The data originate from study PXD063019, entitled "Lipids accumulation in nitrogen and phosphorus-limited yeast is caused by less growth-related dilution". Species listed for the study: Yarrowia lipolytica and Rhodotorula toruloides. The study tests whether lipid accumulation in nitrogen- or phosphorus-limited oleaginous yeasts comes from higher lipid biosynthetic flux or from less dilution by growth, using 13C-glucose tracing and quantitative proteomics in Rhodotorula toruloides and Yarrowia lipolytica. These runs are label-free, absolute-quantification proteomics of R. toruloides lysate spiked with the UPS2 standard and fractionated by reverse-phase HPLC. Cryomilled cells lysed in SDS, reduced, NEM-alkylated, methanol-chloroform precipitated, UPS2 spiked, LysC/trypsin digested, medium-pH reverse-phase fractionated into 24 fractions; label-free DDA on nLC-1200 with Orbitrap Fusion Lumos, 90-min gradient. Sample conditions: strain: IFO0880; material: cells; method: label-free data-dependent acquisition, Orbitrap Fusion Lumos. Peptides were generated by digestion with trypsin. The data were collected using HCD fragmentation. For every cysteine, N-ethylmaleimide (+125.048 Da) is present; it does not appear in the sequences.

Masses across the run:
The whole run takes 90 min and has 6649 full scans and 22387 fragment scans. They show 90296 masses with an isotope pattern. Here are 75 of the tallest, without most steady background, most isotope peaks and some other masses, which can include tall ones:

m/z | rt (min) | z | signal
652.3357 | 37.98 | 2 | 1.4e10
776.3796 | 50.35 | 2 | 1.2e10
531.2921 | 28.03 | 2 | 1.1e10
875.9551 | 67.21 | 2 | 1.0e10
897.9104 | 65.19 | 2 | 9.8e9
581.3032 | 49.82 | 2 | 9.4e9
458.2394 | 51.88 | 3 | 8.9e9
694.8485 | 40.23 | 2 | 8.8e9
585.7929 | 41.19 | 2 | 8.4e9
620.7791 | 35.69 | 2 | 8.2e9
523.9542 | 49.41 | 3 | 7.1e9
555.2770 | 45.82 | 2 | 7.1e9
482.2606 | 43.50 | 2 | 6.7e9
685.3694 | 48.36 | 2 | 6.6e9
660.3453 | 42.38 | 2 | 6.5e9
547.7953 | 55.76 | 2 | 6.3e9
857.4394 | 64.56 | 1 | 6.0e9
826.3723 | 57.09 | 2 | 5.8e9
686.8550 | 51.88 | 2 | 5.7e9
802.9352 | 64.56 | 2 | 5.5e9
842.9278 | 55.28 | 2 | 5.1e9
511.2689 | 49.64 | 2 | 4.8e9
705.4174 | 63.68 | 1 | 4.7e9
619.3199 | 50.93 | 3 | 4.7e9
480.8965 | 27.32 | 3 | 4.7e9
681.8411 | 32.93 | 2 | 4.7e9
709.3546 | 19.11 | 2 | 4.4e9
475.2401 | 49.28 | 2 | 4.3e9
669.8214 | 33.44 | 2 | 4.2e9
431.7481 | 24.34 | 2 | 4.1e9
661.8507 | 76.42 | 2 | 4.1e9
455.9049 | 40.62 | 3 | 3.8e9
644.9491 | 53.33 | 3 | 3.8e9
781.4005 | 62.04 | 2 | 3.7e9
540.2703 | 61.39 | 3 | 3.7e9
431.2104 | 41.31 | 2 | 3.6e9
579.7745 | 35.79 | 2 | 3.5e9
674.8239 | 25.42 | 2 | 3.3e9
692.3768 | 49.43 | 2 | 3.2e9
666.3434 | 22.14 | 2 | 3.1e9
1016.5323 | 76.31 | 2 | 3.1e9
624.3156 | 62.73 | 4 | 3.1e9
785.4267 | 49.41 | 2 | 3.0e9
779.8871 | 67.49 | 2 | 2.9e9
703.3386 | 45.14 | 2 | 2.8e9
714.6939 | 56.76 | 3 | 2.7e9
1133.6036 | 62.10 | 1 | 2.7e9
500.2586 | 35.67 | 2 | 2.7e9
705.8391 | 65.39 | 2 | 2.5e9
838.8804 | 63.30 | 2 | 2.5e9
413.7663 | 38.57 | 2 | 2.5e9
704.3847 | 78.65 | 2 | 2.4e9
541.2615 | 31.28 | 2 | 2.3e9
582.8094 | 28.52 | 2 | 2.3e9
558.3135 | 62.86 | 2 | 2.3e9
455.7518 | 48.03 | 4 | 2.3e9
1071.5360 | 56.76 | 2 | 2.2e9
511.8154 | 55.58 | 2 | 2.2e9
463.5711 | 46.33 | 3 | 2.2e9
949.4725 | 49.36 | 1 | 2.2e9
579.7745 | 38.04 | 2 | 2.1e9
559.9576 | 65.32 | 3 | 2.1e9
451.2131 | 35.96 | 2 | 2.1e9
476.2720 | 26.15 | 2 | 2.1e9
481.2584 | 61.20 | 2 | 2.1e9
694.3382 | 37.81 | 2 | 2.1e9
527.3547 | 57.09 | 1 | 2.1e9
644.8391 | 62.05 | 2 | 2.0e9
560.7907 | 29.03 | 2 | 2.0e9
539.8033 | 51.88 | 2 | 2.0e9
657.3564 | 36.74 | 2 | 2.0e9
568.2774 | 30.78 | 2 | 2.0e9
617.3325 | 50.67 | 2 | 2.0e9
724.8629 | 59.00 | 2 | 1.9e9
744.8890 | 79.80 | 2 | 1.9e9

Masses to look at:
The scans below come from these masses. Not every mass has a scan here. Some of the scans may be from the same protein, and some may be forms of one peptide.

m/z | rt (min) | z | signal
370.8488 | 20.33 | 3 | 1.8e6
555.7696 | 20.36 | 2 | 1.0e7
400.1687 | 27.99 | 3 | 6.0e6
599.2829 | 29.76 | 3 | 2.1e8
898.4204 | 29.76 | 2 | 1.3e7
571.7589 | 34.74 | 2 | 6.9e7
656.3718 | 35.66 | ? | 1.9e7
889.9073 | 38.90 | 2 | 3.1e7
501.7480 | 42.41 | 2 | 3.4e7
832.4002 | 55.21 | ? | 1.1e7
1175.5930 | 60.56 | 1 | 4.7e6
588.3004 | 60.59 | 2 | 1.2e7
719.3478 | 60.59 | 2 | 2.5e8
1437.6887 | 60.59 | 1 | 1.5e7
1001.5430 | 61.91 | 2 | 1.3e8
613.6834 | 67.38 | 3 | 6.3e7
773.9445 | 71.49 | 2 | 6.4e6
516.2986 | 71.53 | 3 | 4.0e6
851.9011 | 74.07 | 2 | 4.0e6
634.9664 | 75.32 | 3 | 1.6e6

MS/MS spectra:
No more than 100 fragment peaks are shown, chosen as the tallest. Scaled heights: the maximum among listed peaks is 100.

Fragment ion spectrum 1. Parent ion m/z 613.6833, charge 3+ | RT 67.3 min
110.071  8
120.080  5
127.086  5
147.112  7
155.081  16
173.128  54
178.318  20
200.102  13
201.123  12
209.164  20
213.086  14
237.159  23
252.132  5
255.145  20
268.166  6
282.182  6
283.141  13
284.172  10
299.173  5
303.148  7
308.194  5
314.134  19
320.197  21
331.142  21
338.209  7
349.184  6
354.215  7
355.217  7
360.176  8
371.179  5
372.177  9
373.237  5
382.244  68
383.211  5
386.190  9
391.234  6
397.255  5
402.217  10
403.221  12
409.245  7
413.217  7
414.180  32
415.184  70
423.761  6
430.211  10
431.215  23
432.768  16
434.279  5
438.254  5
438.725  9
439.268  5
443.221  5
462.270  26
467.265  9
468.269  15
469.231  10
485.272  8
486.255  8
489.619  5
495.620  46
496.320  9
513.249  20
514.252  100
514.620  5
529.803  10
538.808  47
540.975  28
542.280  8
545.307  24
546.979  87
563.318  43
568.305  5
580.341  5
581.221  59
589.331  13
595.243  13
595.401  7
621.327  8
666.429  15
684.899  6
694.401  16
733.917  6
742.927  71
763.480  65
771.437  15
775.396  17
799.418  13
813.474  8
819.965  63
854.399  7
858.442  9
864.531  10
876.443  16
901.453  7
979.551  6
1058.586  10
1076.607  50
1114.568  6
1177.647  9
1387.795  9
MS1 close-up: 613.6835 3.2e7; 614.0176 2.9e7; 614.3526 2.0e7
Marked peaks: 147.112 -> y1 +K; 284.172 -> y2 +H; 397.255 -> y3 +L; 496.320 -> y4 +V; 666.429 -> y6 +AV; 763.480 -> y7 +P; 382.244 -> y7++; 864.531 -> y8 +T; 432.768 -> y8++; 979.551 -> y9 +D; 1076.607 -> y10 +P; 538.808 -> y10++; 1177.647 -> y11 +T; 589.331 -> y11++; 1387.795 -> y13 +PL; 694.401 -> y13++; 742.927 -> y14++ +P; 771.437 -> y15++ +G; 819.965 -> y16++ +P; 546.979 -> y16+++; 201.123 -> b2 +SL; 423.761 -> y8-H2O++; 529.803 -> y10-H2O++; 733.917 -> y14-H2O++; 173.128 -> a2; 252.132 -> internal PGP; 268.166 -> internal LPG; 308.194 -> internal PPL; 314.134 -> internal TPD; 349.184 -> internal PGPP; 409.245 -> internal PPLT; 415.184 -> internal TPDT; 462.270 -> internal PGPPL; 563.318 -> internal PGPPLT; 621.327 -> internal PPLTPD; 110.071 -> imm H
Candidates, best first:
* SLPGPPLTPDTPAVVLHK | 99%
Source protein: BY PROTMAP: gi|472584499|gb|EMS22093.1| carbohydrate esterase family 9 protein [Rhodosporidium toruloides NP11] gi|647395160|emb|CDR36380.1| RHTO0S02e01354g1_1 [Rhodosporidium toruloides] (FGENESH: predicted gene_17.117, A0A0K3CQY1)

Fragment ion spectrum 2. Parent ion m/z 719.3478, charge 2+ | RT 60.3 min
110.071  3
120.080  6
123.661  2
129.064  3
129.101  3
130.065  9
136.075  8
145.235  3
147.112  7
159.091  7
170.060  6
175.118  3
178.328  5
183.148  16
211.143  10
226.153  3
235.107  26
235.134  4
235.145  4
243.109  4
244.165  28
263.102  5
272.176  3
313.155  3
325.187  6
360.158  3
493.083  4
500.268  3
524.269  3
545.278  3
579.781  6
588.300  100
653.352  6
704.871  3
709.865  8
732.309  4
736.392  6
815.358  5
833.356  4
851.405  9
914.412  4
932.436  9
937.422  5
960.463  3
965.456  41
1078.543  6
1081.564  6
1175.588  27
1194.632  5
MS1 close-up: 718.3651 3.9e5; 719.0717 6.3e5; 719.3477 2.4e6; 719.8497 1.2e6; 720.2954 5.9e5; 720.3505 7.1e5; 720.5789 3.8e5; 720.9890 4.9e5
Marked peaks: 147.112 -> y1 +K; 244.165 -> y2 +P; 736.392 -> y6; 851.405 -> y7 +D; 965.456 -> y8 +N; 1078.543 -> y9 +I; 1175.588 -> y10 +P; 588.300 -> y10++; 263.102 -> b2 +DF; 360.158 -> b3 +P; 129.101 -> y1-H2O; 226.153 -> y2-H2O; 579.781 -> y10-NH3++; 235.107 -> a2; 183.148 -> internal PI-CO; 211.143 -> internal PI; 325.187 -> internal PIN; 120.080 -> imm F; 136.075 -> imm Y
Candidates, best first:
* DFPINDEYTVPK | 99%
Source protein: sterol 22-desaturase (AAT19DRAFT_11716, A0A2S9ZWG3)

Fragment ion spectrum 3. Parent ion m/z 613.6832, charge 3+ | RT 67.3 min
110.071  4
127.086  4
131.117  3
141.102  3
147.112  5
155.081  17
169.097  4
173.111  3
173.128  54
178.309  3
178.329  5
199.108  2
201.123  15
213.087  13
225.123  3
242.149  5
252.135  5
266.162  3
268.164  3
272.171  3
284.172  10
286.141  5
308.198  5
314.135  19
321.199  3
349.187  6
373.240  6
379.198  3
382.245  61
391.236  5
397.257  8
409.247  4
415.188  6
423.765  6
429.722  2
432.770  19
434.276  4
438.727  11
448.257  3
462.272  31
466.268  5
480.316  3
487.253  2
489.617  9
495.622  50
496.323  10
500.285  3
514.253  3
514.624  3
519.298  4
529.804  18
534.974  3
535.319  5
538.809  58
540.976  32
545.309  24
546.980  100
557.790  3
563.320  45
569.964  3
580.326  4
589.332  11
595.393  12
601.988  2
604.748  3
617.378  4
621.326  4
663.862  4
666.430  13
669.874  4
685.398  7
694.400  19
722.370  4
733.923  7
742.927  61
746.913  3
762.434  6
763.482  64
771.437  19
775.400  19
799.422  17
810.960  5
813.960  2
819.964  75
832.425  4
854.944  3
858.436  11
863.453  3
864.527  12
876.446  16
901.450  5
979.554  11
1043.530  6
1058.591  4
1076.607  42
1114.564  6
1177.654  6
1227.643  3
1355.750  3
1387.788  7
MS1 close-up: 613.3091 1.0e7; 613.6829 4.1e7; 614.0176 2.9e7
The same precursor as scan 1 and at about the same time. Recurring here: scan 1's y11, y11++, y13, y13++, y14++, y15++, y16++ and y16+++.
Marked peaks: 147.112 -> y1 +K; 284.172 -> y2 +H; 397.257 -> y3 +L; 496.323 -> y4 +V; 595.393 -> y5 +V; 666.430 -> y6 +A; 763.482 -> y7 +P; 382.245 -> y7++; 864.527 -> y8 +T; 432.770 -> y8++; 979.554 -> y9 +D; 1076.607 -> y10 +P; 538.809 -> y10++; 1177.654 -> y11 +T; 589.332 -> y11++; 1387.788 -> y13 +PL; 694.400 -> y13++; 742.927 -> y14++ +P; 771.437 -> y15++ +G; 514.624 -> y15+++; 819.964 -> y16++ +P; 546.980 -> y16+++; 201.123 -> b2 +SL; 266.162 -> y2-H2O; 423.765 -> y8-H2O++; 1058.591 -> y10-H2O; 529.804 -> y10-H2O++; 580.326 -> y11-H2O++; 685.398 -> y13-H2O++; 733.923 -> y14-H2O++; 762.434 -> y15-H2O++; 810.960 -> y16-H2O++; 173.128 -> a2; 127.086 -> internal PG-CO; 141.102 -> internal PA-CO; 155.081 -> internal PG; 169.097 -> internal PA; 199.108 -> internal TP; 213.087 -> internal PD; 252.135 -> internal PGP; 268.164 -> internal LPG; 308.198 -> internal PPL; 314.135 -> internal TPD; 349.187 -> internal PGPP; 409.247 -> internal PPLT; 462.272 -> internal PGPPL; 480.316 -> internal PAVVL; 563.320 -> internal PGPPLT; 617.378 -> internal PAVVLH; 621.326 -> internal PPLTPD; 110.071 -> imm H
Candidates, best first:
* SLPGPPLTPDTPAVVLHK | 99%
Source protein: BY PROTMAP: gi|472584499|gb|EMS22093.1| carbohydrate esterase family 9 protein [Rhodosporidium toruloides NP11] gi|647395160|emb|CDR36380.1| RHTO0S02e01354g1_1 [Rhodosporidium toruloides] (FGENESH: predicted gene_17.117, A0A0K3CQY1)

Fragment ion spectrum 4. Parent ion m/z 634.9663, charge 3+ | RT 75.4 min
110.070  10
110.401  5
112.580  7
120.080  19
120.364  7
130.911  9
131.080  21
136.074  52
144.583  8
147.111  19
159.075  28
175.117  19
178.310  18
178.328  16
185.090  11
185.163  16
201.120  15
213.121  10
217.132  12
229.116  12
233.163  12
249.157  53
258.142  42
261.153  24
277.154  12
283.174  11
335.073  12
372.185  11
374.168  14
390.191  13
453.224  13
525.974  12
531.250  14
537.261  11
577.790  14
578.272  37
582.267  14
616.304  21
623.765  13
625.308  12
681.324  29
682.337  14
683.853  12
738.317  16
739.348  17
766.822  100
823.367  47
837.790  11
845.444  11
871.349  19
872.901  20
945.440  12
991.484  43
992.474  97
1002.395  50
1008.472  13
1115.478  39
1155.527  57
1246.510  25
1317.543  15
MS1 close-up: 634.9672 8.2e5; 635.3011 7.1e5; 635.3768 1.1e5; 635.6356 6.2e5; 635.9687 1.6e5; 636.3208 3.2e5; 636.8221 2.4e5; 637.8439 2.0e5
Marked peaks: 175.117 -> y1 +R; 871.349 -> y6; 1002.395 -> y7 +M; 1115.478 -> y8 +L; 1246.510 -> y9 +M; 623.765 -> y9++; 1317.543 -> y10 +A; 738.317 -> y12++ +SA; 766.822 -> y13++ +G; 823.367 -> y14++ +I; 872.901 -> y15++ +V; 582.267 -> y15+++; 159.075 -> b2 +SA; 258.142 -> b3 +V; 131.080 -> a2; 110.070 -> imm H
Candidates, best first:
* SAVIGSAAMLMDWEHER | 99%
Source protein: sterol 22-desaturase (AAT19DRAFT_11716, A0A2S9ZWG3)

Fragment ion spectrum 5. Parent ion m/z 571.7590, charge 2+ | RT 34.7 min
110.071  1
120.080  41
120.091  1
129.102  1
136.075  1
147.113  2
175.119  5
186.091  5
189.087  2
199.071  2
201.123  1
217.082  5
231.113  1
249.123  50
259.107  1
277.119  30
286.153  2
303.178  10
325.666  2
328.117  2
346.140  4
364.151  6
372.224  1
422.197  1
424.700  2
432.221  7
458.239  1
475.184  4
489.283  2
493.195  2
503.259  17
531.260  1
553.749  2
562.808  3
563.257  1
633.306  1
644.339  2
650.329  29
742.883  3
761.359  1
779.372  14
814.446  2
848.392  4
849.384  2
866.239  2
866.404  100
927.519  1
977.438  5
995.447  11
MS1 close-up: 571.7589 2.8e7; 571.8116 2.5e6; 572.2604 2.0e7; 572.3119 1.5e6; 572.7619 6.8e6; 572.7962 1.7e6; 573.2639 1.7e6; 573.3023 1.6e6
Marked peaks: 175.119 -> y1 +R; 303.178 -> y2 +Q; 432.221 -> y3 +E; 503.259 -> y4 +A; 650.329 -> y5 +F; 325.666 -> y5++; 779.372 -> y6 +E; 866.404 -> y7 +S; 995.447 -> y8 +E; 277.119 -> b2 +FE; 364.151 -> b3 +S; 493.195 -> b4 +E; 286.153 -> y2-NH3; 633.306 -> y5-NH3; 761.359 -> y6-H2O; 848.392 -> y7-H2O; 849.384 -> y7-NH3; 424.700 -> y7-H2O++; 977.438 -> y8-H2O; 259.107 -> b2-H2O; 346.140 -> b3-H2O; 475.184 -> b4-H2O; 249.123 -> a2; 189.087 -> internal ES-CO; 199.071 -> internal ES-H2O; 217.082 -> internal ES; 120.080 -> imm F
Candidates, best first:
* FESEFAEQR | 99%
Source protein: RHTO0S15e00144g1_1 (RHTO0S_15e00144g, A0A061BIE3)

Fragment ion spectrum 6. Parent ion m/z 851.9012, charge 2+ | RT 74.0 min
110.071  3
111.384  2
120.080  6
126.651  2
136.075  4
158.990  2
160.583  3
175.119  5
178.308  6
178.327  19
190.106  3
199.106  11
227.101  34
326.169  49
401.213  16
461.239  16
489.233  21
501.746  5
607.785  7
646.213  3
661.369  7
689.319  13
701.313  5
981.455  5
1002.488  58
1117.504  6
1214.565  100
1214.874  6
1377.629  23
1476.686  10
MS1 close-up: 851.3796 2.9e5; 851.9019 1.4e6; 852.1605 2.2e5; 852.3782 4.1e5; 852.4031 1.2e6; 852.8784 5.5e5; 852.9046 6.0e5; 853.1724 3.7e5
Marked peaks: 175.119 -> y1 +R; 401.213 -> y3 +PE; 661.369 -> y5 +FI; 1002.488 -> y8 +PED; 501.746 -> y8++; 1117.504 -> y9 +D; 1214.565 -> y10 +P; 607.785 -> y10++; 1377.629 -> y11 +Y; 689.319 -> y11++; 1476.686 -> y12 +V; 227.101 -> b2 +PE; 326.169 -> b3 +V; 489.233 -> b4 +Y; 701.313 -> b6 +PD; 199.106 -> a2; 461.239 -> a4; 120.080 -> imm F; 136.075 -> imm Y
Candidates, best first:
* PEVYPDPEDFIPER | 99%
Source protein: sterol 22-desaturase (AAT19DRAFT_11716, A0A2S9ZWG3)

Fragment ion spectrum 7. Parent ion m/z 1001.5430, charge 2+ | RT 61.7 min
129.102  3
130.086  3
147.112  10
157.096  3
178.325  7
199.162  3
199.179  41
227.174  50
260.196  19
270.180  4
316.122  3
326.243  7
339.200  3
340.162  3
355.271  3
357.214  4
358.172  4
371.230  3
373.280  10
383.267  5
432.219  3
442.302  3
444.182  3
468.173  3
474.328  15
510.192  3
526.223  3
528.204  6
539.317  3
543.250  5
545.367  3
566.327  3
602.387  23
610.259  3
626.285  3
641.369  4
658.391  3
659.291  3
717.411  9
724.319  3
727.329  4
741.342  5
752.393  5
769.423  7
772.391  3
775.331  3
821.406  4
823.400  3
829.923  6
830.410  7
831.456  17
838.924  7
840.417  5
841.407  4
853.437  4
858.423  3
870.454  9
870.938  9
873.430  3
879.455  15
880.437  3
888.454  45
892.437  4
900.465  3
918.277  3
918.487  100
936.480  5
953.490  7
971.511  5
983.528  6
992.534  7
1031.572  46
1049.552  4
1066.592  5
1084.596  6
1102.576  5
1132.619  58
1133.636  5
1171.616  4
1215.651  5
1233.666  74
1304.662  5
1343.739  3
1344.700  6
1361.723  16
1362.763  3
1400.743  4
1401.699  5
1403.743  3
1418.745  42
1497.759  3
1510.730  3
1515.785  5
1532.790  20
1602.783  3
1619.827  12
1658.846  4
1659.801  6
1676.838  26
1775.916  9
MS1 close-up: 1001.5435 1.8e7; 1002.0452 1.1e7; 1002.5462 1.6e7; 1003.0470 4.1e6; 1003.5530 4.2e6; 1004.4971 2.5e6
Marked peaks: 147.112 -> y1 +K; 260.196 -> y2 +L; 373.280 -> y3 +I; 474.328 -> y4 +T; 545.367 -> y5 +A; 602.387 -> y6 +G; 717.411 -> y7 +D; 831.456 -> y8 +N; 918.487 -> y9 +S; 1031.572 -> y10 +I; 1132.619 -> y11 +T; 1233.666 -> y12 +T; 1361.723 -> y13 +Q; 1418.745 -> y14 +G; 1532.790 -> y15 +N; 1619.827 -> y16 +S; 1676.838 -> y17 +G; 838.924 -> y17++; 1775.916 -> y18 +V; 888.454 -> y18++; 227.174 -> b2 +LI; 326.243 -> b3 +V; 383.267 -> b4 +G; 769.423 -> b8; 971.511 -> b10 +TT; 1084.596 -> b11 +I; 129.102 -> y1-H2O; 130.086 -> y1-NH3; 355.271 -> y3-H2O; 1215.651 -> y12-H2O; 1344.700 -> y13-NH3; 1400.743 -> y14-H2O; 1602.783 -> y16-NH3; 1658.846 -> y17-H2O; 1659.801 -> y17-NH3; 829.923 -> y17-H2O++; 830.410 -> y17-NH3++; 879.455 -> y18-H2O++; 936.480 -> y19-NH3++; 566.327 -> b6-H2O; 752.393 -> b8-NH3; 853.437 -> b9-NH3; 1066.592 -> b11-H2O; 199.179 -> a2; 992.534 -> p-H2O++; 157.096 -> internal VG; 270.180 -> internal IVG; 316.122 -> internal GSNG; 357.214 -> internal IVGS; 358.172 -> internal VGSN
Candidates, best first:
* LIVGSNGQTTISNDGATILK | 99%
Source protein: T-complex protein 1 subunit eta (RHTO0S_23e01090g, A0A061BGP6)

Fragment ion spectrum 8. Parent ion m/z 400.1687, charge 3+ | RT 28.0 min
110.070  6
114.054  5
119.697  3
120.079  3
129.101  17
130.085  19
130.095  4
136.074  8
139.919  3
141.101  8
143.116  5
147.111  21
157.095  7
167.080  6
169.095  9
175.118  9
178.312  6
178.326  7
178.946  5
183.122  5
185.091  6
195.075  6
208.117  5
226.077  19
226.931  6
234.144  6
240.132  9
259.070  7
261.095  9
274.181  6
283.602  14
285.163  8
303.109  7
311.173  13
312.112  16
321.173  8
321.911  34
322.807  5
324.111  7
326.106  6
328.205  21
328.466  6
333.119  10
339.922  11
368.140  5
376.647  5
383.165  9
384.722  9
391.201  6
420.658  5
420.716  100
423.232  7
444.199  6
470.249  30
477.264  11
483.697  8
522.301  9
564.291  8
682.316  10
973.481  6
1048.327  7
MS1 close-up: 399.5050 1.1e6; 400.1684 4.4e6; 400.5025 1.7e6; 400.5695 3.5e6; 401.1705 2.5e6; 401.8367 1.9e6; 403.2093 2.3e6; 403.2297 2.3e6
Marked peaks: none made
Candidates, best first: none found

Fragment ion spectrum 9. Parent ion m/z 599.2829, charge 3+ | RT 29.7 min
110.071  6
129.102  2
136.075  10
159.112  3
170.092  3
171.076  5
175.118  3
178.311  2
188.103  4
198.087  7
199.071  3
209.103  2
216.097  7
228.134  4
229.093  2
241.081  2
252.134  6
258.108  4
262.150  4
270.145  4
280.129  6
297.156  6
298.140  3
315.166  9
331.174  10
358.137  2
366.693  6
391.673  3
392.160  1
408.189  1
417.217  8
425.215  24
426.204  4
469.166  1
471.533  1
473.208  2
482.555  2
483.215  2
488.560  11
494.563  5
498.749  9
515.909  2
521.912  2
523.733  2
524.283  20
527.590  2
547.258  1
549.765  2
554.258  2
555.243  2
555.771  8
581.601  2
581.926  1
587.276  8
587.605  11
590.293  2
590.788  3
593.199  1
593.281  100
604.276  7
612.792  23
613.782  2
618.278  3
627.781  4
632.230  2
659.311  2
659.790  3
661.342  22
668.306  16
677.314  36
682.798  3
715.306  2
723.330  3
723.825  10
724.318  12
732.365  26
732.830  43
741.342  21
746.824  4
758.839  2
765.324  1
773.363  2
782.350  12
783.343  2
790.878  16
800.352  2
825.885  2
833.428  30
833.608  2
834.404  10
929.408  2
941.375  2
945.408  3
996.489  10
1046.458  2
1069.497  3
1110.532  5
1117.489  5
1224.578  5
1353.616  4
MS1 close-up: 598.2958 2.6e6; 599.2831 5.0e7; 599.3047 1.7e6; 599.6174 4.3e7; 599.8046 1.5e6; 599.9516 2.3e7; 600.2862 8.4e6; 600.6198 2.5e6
Marked peaks: 175.118 -> y1 +R; 262.150 -> y2 +S; 425.215 -> y3 +Y; 524.283 -> y4 +V; 661.342 -> y5 +H; 331.174 -> y5++; 366.693 -> y6++ +A; 833.428 -> y7 +T; 417.217 -> y7++; 996.489 -> y8 +Y; 498.749 -> y8++; 1110.532 -> y9 +N; 555.771 -> y9++; 1224.578 -> y10 +N; 612.792 -> y10++; 1353.616 -> y11 +E; 677.314 -> y11++; 741.342 -> y12++ +Q; 494.563 -> y12+++; 790.878 -> y13++ +V; 527.590 -> y13+++; 216.097 -> b2 +QS; 315.166 -> b3 +V; 800.352 -> b7; 408.189 -> y3-NH3; 547.258 -> y9-NH3++; 604.276 -> y10-NH3++; 732.830 -> y12-NH3++; 825.885 -> y14-NH3++; 198.087 -> b2-H2O; 199.071 -> b2-NH3; 297.156 -> b3-H2O; 298.140 -> b3-NH3; 554.258 -> b5-H2O; 555.243 -> b5-NH3; 668.306 -> b6-H2O; 782.350 -> b7-H2O; 945.408 -> b8-H2O; 1046.458 -> b9-H2O; 1117.489 -> b10-H2O; 627.781 -> b11-H2O++; 758.839 -> b13-H2O++; 188.103 -> a2; 593.281 -> p-H2O+++; 209.103 -> internal AH; 228.134 -> internal VQ; 229.093 -> internal NN; 258.108 -> internal QE; 358.137 -> internal ENN; 110.071 -> imm H; 136.075 -> imm Y
Candidates, best first:
* QSVQENNYTAHVYSR | 99%
Source protein: Synaptobrevin homolog YKT6 (Rt10032_c07g3164, A0A511KFJ4)

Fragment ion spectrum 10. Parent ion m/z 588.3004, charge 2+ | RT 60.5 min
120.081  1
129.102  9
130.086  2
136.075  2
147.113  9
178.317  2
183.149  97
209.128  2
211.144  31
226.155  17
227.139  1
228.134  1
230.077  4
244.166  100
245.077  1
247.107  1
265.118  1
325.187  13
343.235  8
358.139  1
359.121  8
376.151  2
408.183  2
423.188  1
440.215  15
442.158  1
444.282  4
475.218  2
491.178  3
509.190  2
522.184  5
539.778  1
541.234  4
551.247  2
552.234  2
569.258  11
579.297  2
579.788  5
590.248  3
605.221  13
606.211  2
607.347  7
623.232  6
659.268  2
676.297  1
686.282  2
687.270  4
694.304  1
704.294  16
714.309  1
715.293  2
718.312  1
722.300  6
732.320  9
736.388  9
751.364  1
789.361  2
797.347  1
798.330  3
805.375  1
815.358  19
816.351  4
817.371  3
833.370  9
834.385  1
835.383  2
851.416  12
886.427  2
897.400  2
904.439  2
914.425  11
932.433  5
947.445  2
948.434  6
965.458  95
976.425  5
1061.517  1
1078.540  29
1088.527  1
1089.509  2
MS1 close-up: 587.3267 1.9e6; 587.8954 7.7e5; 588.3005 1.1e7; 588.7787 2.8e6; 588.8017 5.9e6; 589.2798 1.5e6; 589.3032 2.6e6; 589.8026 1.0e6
Against scan 2, this peptide measures about 262.09 Da lighter. The two peak together, so the shorter may have broken off the longer in the ion source. The peaks in common include scan 2's y1, y2, y6, y7, y8 and y9.
Marked peaks: 147.113 -> y1 +K; 244.166 -> y2 +P; 343.235 -> y3 +V; 444.282 -> y4 +T; 607.347 -> y5 +Y; 736.388 -> y6 +E; 851.416 -> y7 +D; 965.458 -> y8 +N; 1078.540 -> y9 +I; 539.778 -> y9++; 211.144 -> b2 +PI; 325.187 -> b3 +N; 440.215 -> b4 +D; 569.258 -> b5 +E; 732.320 -> b6 +Y; 833.370 -> b7 +T; 932.433 -> b8 +V; 129.102 -> y1-H2O; 130.086 -> y1-NH3; 226.155 -> y2-H2O; 227.139 -> y2-NH3; 834.385 -> y7-NH3; 947.445 -> y8-H2O; 948.434 -> y8-NH3; 1061.517 -> y9-NH3; 423.188 -> b4-NH3; 551.247 -> b5-H2O; 552.234 -> b5-NH3; 714.309 -> b6-H2O; 715.293 -> b6-NH3; 815.358 -> b7-H2O; 914.425 -> b8-H2O; 183.149 -> a2; 805.375 -> a7; 904.439 -> a8; 579.297 -> p-H2O++; 579.788 -> p-NH3++; 228.134 -> internal IN; 230.077 -> internal ND; 245.077 -> internal DE; 247.107 -> internal YT-H2O; 265.118 -> internal YT; 359.121 -> internal NDE; 509.190 -> internal DEYT; 522.184 -> internal NDEY; 136.075 -> imm Y
Candidates, best first:
* PINDEYTVPK | 99%
Source protein: sterol 22-desaturase (AAT19DRAFT_11716, A0A2S9ZWG3)

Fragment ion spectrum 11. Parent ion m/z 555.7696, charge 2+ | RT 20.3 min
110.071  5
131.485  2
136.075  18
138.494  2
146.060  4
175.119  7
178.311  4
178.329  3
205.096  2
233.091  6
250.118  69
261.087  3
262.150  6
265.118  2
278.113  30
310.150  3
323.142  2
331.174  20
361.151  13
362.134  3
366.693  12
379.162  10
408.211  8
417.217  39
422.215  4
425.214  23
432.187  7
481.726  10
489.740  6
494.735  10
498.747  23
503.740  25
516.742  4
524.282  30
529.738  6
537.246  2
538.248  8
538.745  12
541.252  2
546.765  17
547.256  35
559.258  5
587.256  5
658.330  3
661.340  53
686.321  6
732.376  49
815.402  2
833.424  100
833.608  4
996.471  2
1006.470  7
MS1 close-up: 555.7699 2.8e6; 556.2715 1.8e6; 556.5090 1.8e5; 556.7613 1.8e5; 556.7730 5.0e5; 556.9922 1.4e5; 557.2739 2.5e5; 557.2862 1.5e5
Against scan 9, this peptide measures about 685.30 Da lighter. Recurring here: that scan's y3, y4, y5, y5++, y6++, y7, y7++ and y8++.
Marked peaks: 175.119 -> y1 +R; 262.150 -> y2 +S; 425.214 -> y3 +Y; 524.282 -> y4 +V; 661.340 -> y5 +H; 331.174 -> y5++; 732.376 -> y6 +A; 366.693 -> y6++; 833.424 -> y7 +T; 417.217 -> y7++; 498.747 -> y8++ +Y; 278.113 -> b2 +NY; 379.162 -> b3 +T; 587.256 -> b5 +AH; 686.321 -> b6 +V; 408.211 -> y7-H2O++; 489.740 -> y8-H2O++; 261.087 -> b2-NH3; 361.151 -> b3-H2O; 362.134 -> b3-NH3; 432.187 -> b4-H2O; 250.118 -> a2; 559.258 -> a5; 658.330 -> a6; 546.765 -> p-H2O++; 547.256 -> p-NH3++; 265.118 -> internal YT; 310.150 -> internal TAH; 110.071 -> imm H; 136.075 -> imm Y
Candidates, best first:
* NYTAHVYSR | 99%
Source protein: Synaptobrevin homolog YKT6 (Rt10032_c07g3164, A0A511KFJ4)

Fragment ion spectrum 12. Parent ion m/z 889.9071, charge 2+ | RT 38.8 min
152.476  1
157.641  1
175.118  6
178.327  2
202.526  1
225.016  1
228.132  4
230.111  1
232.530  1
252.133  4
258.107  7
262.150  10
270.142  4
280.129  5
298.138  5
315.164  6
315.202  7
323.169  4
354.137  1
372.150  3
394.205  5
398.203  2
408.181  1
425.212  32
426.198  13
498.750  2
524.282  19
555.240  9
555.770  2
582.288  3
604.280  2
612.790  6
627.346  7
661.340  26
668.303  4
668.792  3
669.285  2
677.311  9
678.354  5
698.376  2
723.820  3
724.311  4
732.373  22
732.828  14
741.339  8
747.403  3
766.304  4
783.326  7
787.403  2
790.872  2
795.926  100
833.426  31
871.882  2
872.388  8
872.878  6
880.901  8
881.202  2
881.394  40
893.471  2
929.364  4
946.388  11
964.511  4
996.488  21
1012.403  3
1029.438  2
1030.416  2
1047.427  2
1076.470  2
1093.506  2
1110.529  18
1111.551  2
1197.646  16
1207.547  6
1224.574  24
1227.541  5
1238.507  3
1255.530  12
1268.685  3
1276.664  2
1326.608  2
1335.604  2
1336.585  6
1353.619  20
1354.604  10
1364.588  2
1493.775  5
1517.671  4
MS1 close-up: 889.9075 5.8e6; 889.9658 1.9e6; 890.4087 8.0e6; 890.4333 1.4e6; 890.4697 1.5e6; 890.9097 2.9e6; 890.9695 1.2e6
Compared with scan 9, the neutral mass is about 17.03 Da lighter. Recurring here: scan 9's y9, y9++, y10, y10++, y11, y11++, y12++ and y13++. Moved by the same mass: scan 9's b3 to 298.138, b7 to 783.326.
Marked peaks: 175.118 -> y1 +R; 262.150 -> y2 +S; 425.212 -> y3 +Y; 524.282 -> y4 +V; 661.340 -> y5 +H; 732.373 -> y6 +A; 833.426 -> y7 +T; 996.488 -> y8 +Y; 498.750 -> y8++; 1110.529 -> y9 +N; 555.770 -> y9++; 1224.574 -> y10 +N; 612.790 -> y10++; 1353.619 -> y11 +E; 677.311 -> y11++; 741.339 -> y12++ +Q; 790.872 -> y13++ +V; 298.138 -> b3 +[Gln->pyro-Glu]-QSV; 426.198 -> b4 +Q; 555.240 -> b5 +E; 669.285 -> b6 +N; 783.326 -> b7 +N; 946.388 -> b8 +Y; 1047.427 -> b9 +T; 1255.530 -> b11 +AH; 1354.604 -> b12 +V; 1517.671 -> b13 +Y; 1093.506 -> y9-NH3; 1207.547 -> y10-NH3; 604.280 -> y10-NH3++; 1335.604 -> y11-H2O; 668.303 -> y11-H2O++; 732.828 -> y12-NH3++; 280.129 -> b3-H2O; 766.304 -> b7-NH3; 929.364 -> b8-NH3; 1030.416 -> b9-NH3; 1238.507 -> b11-NH3; 1336.585 -> b12-H2O; 668.792 -> b12-H2O++; 270.142 -> a3; 398.203 -> a4; 1227.541 -> a11; 1326.608 -> a12; 880.901 -> p-H2O++; 881.394 -> p-NH3++; 228.132 -> internal VQ; 230.111 -> internal QE-CO; 258.107 -> internal QE; 315.164 -> internal SVQ; 354.137 -> internal QEN-H2O; 372.150 -> internal QEN
Candidates, best first:
* [Gln->pyro-Glu]-QSVQENNYTAHVYSR | 99%
Source protein: Synaptobrevin homolog YKT6 (Rt10032_c07g3164, A0A511KFJ4)

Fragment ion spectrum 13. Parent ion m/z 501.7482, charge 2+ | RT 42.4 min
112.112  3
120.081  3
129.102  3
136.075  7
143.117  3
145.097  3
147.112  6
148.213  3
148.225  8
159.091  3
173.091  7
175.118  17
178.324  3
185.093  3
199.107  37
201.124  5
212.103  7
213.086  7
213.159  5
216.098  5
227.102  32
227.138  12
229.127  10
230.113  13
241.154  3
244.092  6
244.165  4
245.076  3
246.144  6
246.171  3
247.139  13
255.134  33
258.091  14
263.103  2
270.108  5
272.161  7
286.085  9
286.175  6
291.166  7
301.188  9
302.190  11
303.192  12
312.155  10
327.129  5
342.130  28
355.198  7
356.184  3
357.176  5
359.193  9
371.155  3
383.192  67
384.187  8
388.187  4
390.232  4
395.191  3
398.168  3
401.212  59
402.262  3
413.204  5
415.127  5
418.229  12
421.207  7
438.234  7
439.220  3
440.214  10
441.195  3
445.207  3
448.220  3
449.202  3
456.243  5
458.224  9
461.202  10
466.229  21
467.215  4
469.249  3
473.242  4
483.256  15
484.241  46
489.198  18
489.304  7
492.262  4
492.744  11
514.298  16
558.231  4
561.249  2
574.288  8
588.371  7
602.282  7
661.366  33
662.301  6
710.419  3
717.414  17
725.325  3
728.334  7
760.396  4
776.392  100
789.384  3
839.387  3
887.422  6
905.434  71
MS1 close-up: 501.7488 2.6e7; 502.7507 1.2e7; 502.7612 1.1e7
Relative to scan 6, this peptide measures about 700.31 Da lighter. The peaks in common include that scan's b2, y1, y3 and y5. Shifted by that mass: that scan's y12 to 776.392 (y6 here).
Marked peaks: 175.118 -> y1 +R; 401.212 -> y3 +PE; 514.298 -> y4 +I; 661.366 -> y5 +F; 776.392 -> y6 +D; 905.434 -> y7 +E; 227.102 -> b2 +PE; 342.130 -> b3 +D; 489.198 -> b4 +F; 602.282 -> b5 +I; 384.187 -> y3-NH3; 887.422 -> y7-H2O; 199.107 -> a2; 461.202 -> a4; 574.288 -> a5; 492.744 -> p-H2O++; 245.076 -> internal ED; 263.103 -> internal DF; 473.242 -> internal DFIP; 120.081 -> imm F
Candidates, best first:
* PEDFIPER | 99%
Source protein: sterol 22-desaturase (AAT19DRAFT_11716, A0A2S9ZWG3)

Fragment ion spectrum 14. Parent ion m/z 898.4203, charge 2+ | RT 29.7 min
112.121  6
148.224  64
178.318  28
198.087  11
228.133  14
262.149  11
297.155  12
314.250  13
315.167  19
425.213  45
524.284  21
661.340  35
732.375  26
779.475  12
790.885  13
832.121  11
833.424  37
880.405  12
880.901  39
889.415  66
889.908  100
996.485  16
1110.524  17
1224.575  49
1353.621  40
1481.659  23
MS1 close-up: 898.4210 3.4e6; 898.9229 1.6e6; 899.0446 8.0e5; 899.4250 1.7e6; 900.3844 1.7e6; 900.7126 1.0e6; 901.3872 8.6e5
Same neutral mass as scan 9, in a different charge state and at about the same time. The peaks in common include scan 9's y4, y5, y7, y8, y9, y10, y11 and y13++.
Marked peaks: 262.149 -> y2 +SR; 425.213 -> y3 +Y; 524.284 -> y4 +V; 661.340 -> y5 +H; 732.375 -> y6 +A; 833.424 -> y7 +T; 996.485 -> y8 +Y; 1110.524 -> y9 +N; 1224.575 -> y10 +N; 1353.621 -> y11 +E; 1481.659 -> y12 +Q; 790.885 -> y13++ +V; 315.167 -> b3 +QSV; 198.087 -> b2-H2O; 297.155 -> b3-H2O; 889.415 -> p-H2O++; 889.908 -> p-NH3++; 228.133 -> internal VQ
Candidates, best first:
* QSVQENNYTAHVYSR | 99%
Source protein: Synaptobrevin homolog YKT6 (Rt10032_c07g3164, A0A511KFJ4)

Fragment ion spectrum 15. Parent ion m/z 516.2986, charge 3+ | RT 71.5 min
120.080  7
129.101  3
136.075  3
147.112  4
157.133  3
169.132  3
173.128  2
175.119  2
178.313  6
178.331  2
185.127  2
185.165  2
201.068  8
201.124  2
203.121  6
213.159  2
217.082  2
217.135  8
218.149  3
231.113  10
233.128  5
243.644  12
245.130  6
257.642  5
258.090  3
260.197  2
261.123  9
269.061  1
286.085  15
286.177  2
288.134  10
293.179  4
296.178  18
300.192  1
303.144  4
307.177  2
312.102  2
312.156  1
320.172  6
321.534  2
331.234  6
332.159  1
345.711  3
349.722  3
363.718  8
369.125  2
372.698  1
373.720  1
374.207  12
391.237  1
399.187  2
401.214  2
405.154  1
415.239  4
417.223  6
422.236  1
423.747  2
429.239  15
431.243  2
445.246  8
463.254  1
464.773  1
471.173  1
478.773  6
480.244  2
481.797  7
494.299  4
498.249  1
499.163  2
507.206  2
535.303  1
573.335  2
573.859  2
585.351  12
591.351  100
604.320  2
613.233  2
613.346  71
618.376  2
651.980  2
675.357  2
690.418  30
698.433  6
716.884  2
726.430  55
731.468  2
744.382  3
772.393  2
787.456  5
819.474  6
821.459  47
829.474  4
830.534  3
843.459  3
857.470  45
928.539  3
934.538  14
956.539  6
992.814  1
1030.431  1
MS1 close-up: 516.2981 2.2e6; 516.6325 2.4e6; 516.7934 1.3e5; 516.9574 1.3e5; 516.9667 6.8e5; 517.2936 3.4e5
Marked peaks: 147.112 -> y1 +K; 218.149 -> y2 +A; 331.234 -> y3 +L; 494.299 -> y4 +Y; 591.351 -> y5 +P; 296.178 -> y5++; 690.418 -> y6 +V; 345.711 -> y6++; 821.459 -> y7 +M; 934.538 -> y8 +I; 320.172 -> b2 +YR; 417.223 -> b3 +P; 257.642 -> b4++ +P; 613.346 -> b5 +V; 307.177 -> b5++; 726.430 -> b6 +I; 363.718 -> b6++; 857.470 -> b7 +M; 429.239 -> b7++; 956.539 -> b8 +V; 478.773 -> b8++; 129.101 -> y1-H2O; 201.124 -> y2-NH3; 303.144 -> b2-NH3; 585.351 -> a5; 698.433 -> a6; 829.474 -> a7; 928.539 -> a8; 157.133 -> internal LA-CO; 185.127 -> internal LA; 185.165 -> internal VI-CO; 213.159 -> internal VI; 217.135 -> internal IM-CO; 233.128 -> internal PY-CO; 245.130 -> internal IM; 261.123 -> internal PY; 374.207 -> internal PYL; 445.246 -> internal PYLA; 136.075 -> imm Y
Candidates, best first:
* YRPPVIMVPYLAK | 99%
Source protein: sterol 22-desaturase (AAT19DRAFT_11716, A0A2S9ZWG3)

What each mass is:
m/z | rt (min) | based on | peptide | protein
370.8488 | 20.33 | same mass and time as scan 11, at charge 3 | NYTAHVYSR | Synaptobrevin homolog YKT6 (A0A511KFJ4)
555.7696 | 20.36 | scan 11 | NYTAHVYSR | Synaptobrevin homolog YKT6 (A0A511KFJ4)
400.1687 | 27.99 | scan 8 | unassigned | -
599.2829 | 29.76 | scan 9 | QSVQENNYTAHVYSR | Synaptobrevin homolog YKT6 (A0A511KFJ4)
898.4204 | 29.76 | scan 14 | QSVQENNYTAHVYSR | Synaptobrevin homolog YKT6 (A0A511KFJ4)
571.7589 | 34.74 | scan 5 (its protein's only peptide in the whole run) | FESEFAEQR | RHTO0S15e00144g1_1 (A0A061BIE3) (rests on one peptide)
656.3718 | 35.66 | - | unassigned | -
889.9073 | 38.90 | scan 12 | [Gln->pyro-Glu]-QSVQENNYTAHVYSR | Synaptobrevin homolog YKT6 (A0A511KFJ4)
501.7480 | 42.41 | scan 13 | PEDFIPER | sterol 22-desaturase (A0A2S9ZWG3)
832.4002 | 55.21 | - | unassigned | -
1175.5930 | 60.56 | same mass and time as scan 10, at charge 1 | PINDEYTVPK | sterol 22-desaturase (A0A2S9ZWG3)
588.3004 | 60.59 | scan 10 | PINDEYTVPK | sterol 22-desaturase (A0A2S9ZWG3)
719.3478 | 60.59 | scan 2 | DFPINDEYTVPK | sterol 22-desaturase (A0A2S9ZWG3)
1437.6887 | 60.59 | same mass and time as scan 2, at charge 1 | DFPINDEYTVPK | sterol 22-desaturase (A0A2S9ZWG3)
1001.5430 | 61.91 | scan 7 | LIVGSNGQTTISNDGATILK | T-complex protein 1 subunit eta (A0A061BGP6)
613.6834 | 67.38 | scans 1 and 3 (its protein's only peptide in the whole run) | SLPGPPLTPDTPAVVLHK | BY PROTMAP: gi|472584499|gb|EMS22093.1| carbohydrate esterase family 9 protein [Rhodosporidium toruloides NP11] gi|647395160|emb|CDR36380.1| RHTO0S02e01354g1_1 [Rhodosporidium toruloides] (A0A0K3CQY1) (rests on one peptide)
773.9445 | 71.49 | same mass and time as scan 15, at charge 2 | YRPPVIMVPYLAK | sterol 22-desaturase (A0A2S9ZWG3)
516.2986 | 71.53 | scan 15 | YRPPVIMVPYLAK | sterol 22-desaturase (A0A2S9ZWG3)
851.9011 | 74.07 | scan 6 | PEVYPDPEDFIPER | sterol 22-desaturase (A0A2S9ZWG3)
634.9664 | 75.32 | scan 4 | SAVIGSAAMLMDWEHER | sterol 22-desaturase (A0A2S9ZWG3)

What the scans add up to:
- Scans 2, 4, 6, 10, 13 and 15: 6 peptides of sterol 22-desaturase (AAT19DRAFT_11716, A0A2S9ZWG3). These scans cover residues 377-389, 391-402, 417-430 and 467-483 of its 514 residues.
- Scans 9, 11, 12 and 14: 2 peptides of Synaptobrevin homolog YKT6 (Rt10032_c07g3164, A0A511KFJ4). These scans cover residues 62-76 of its 218 residues.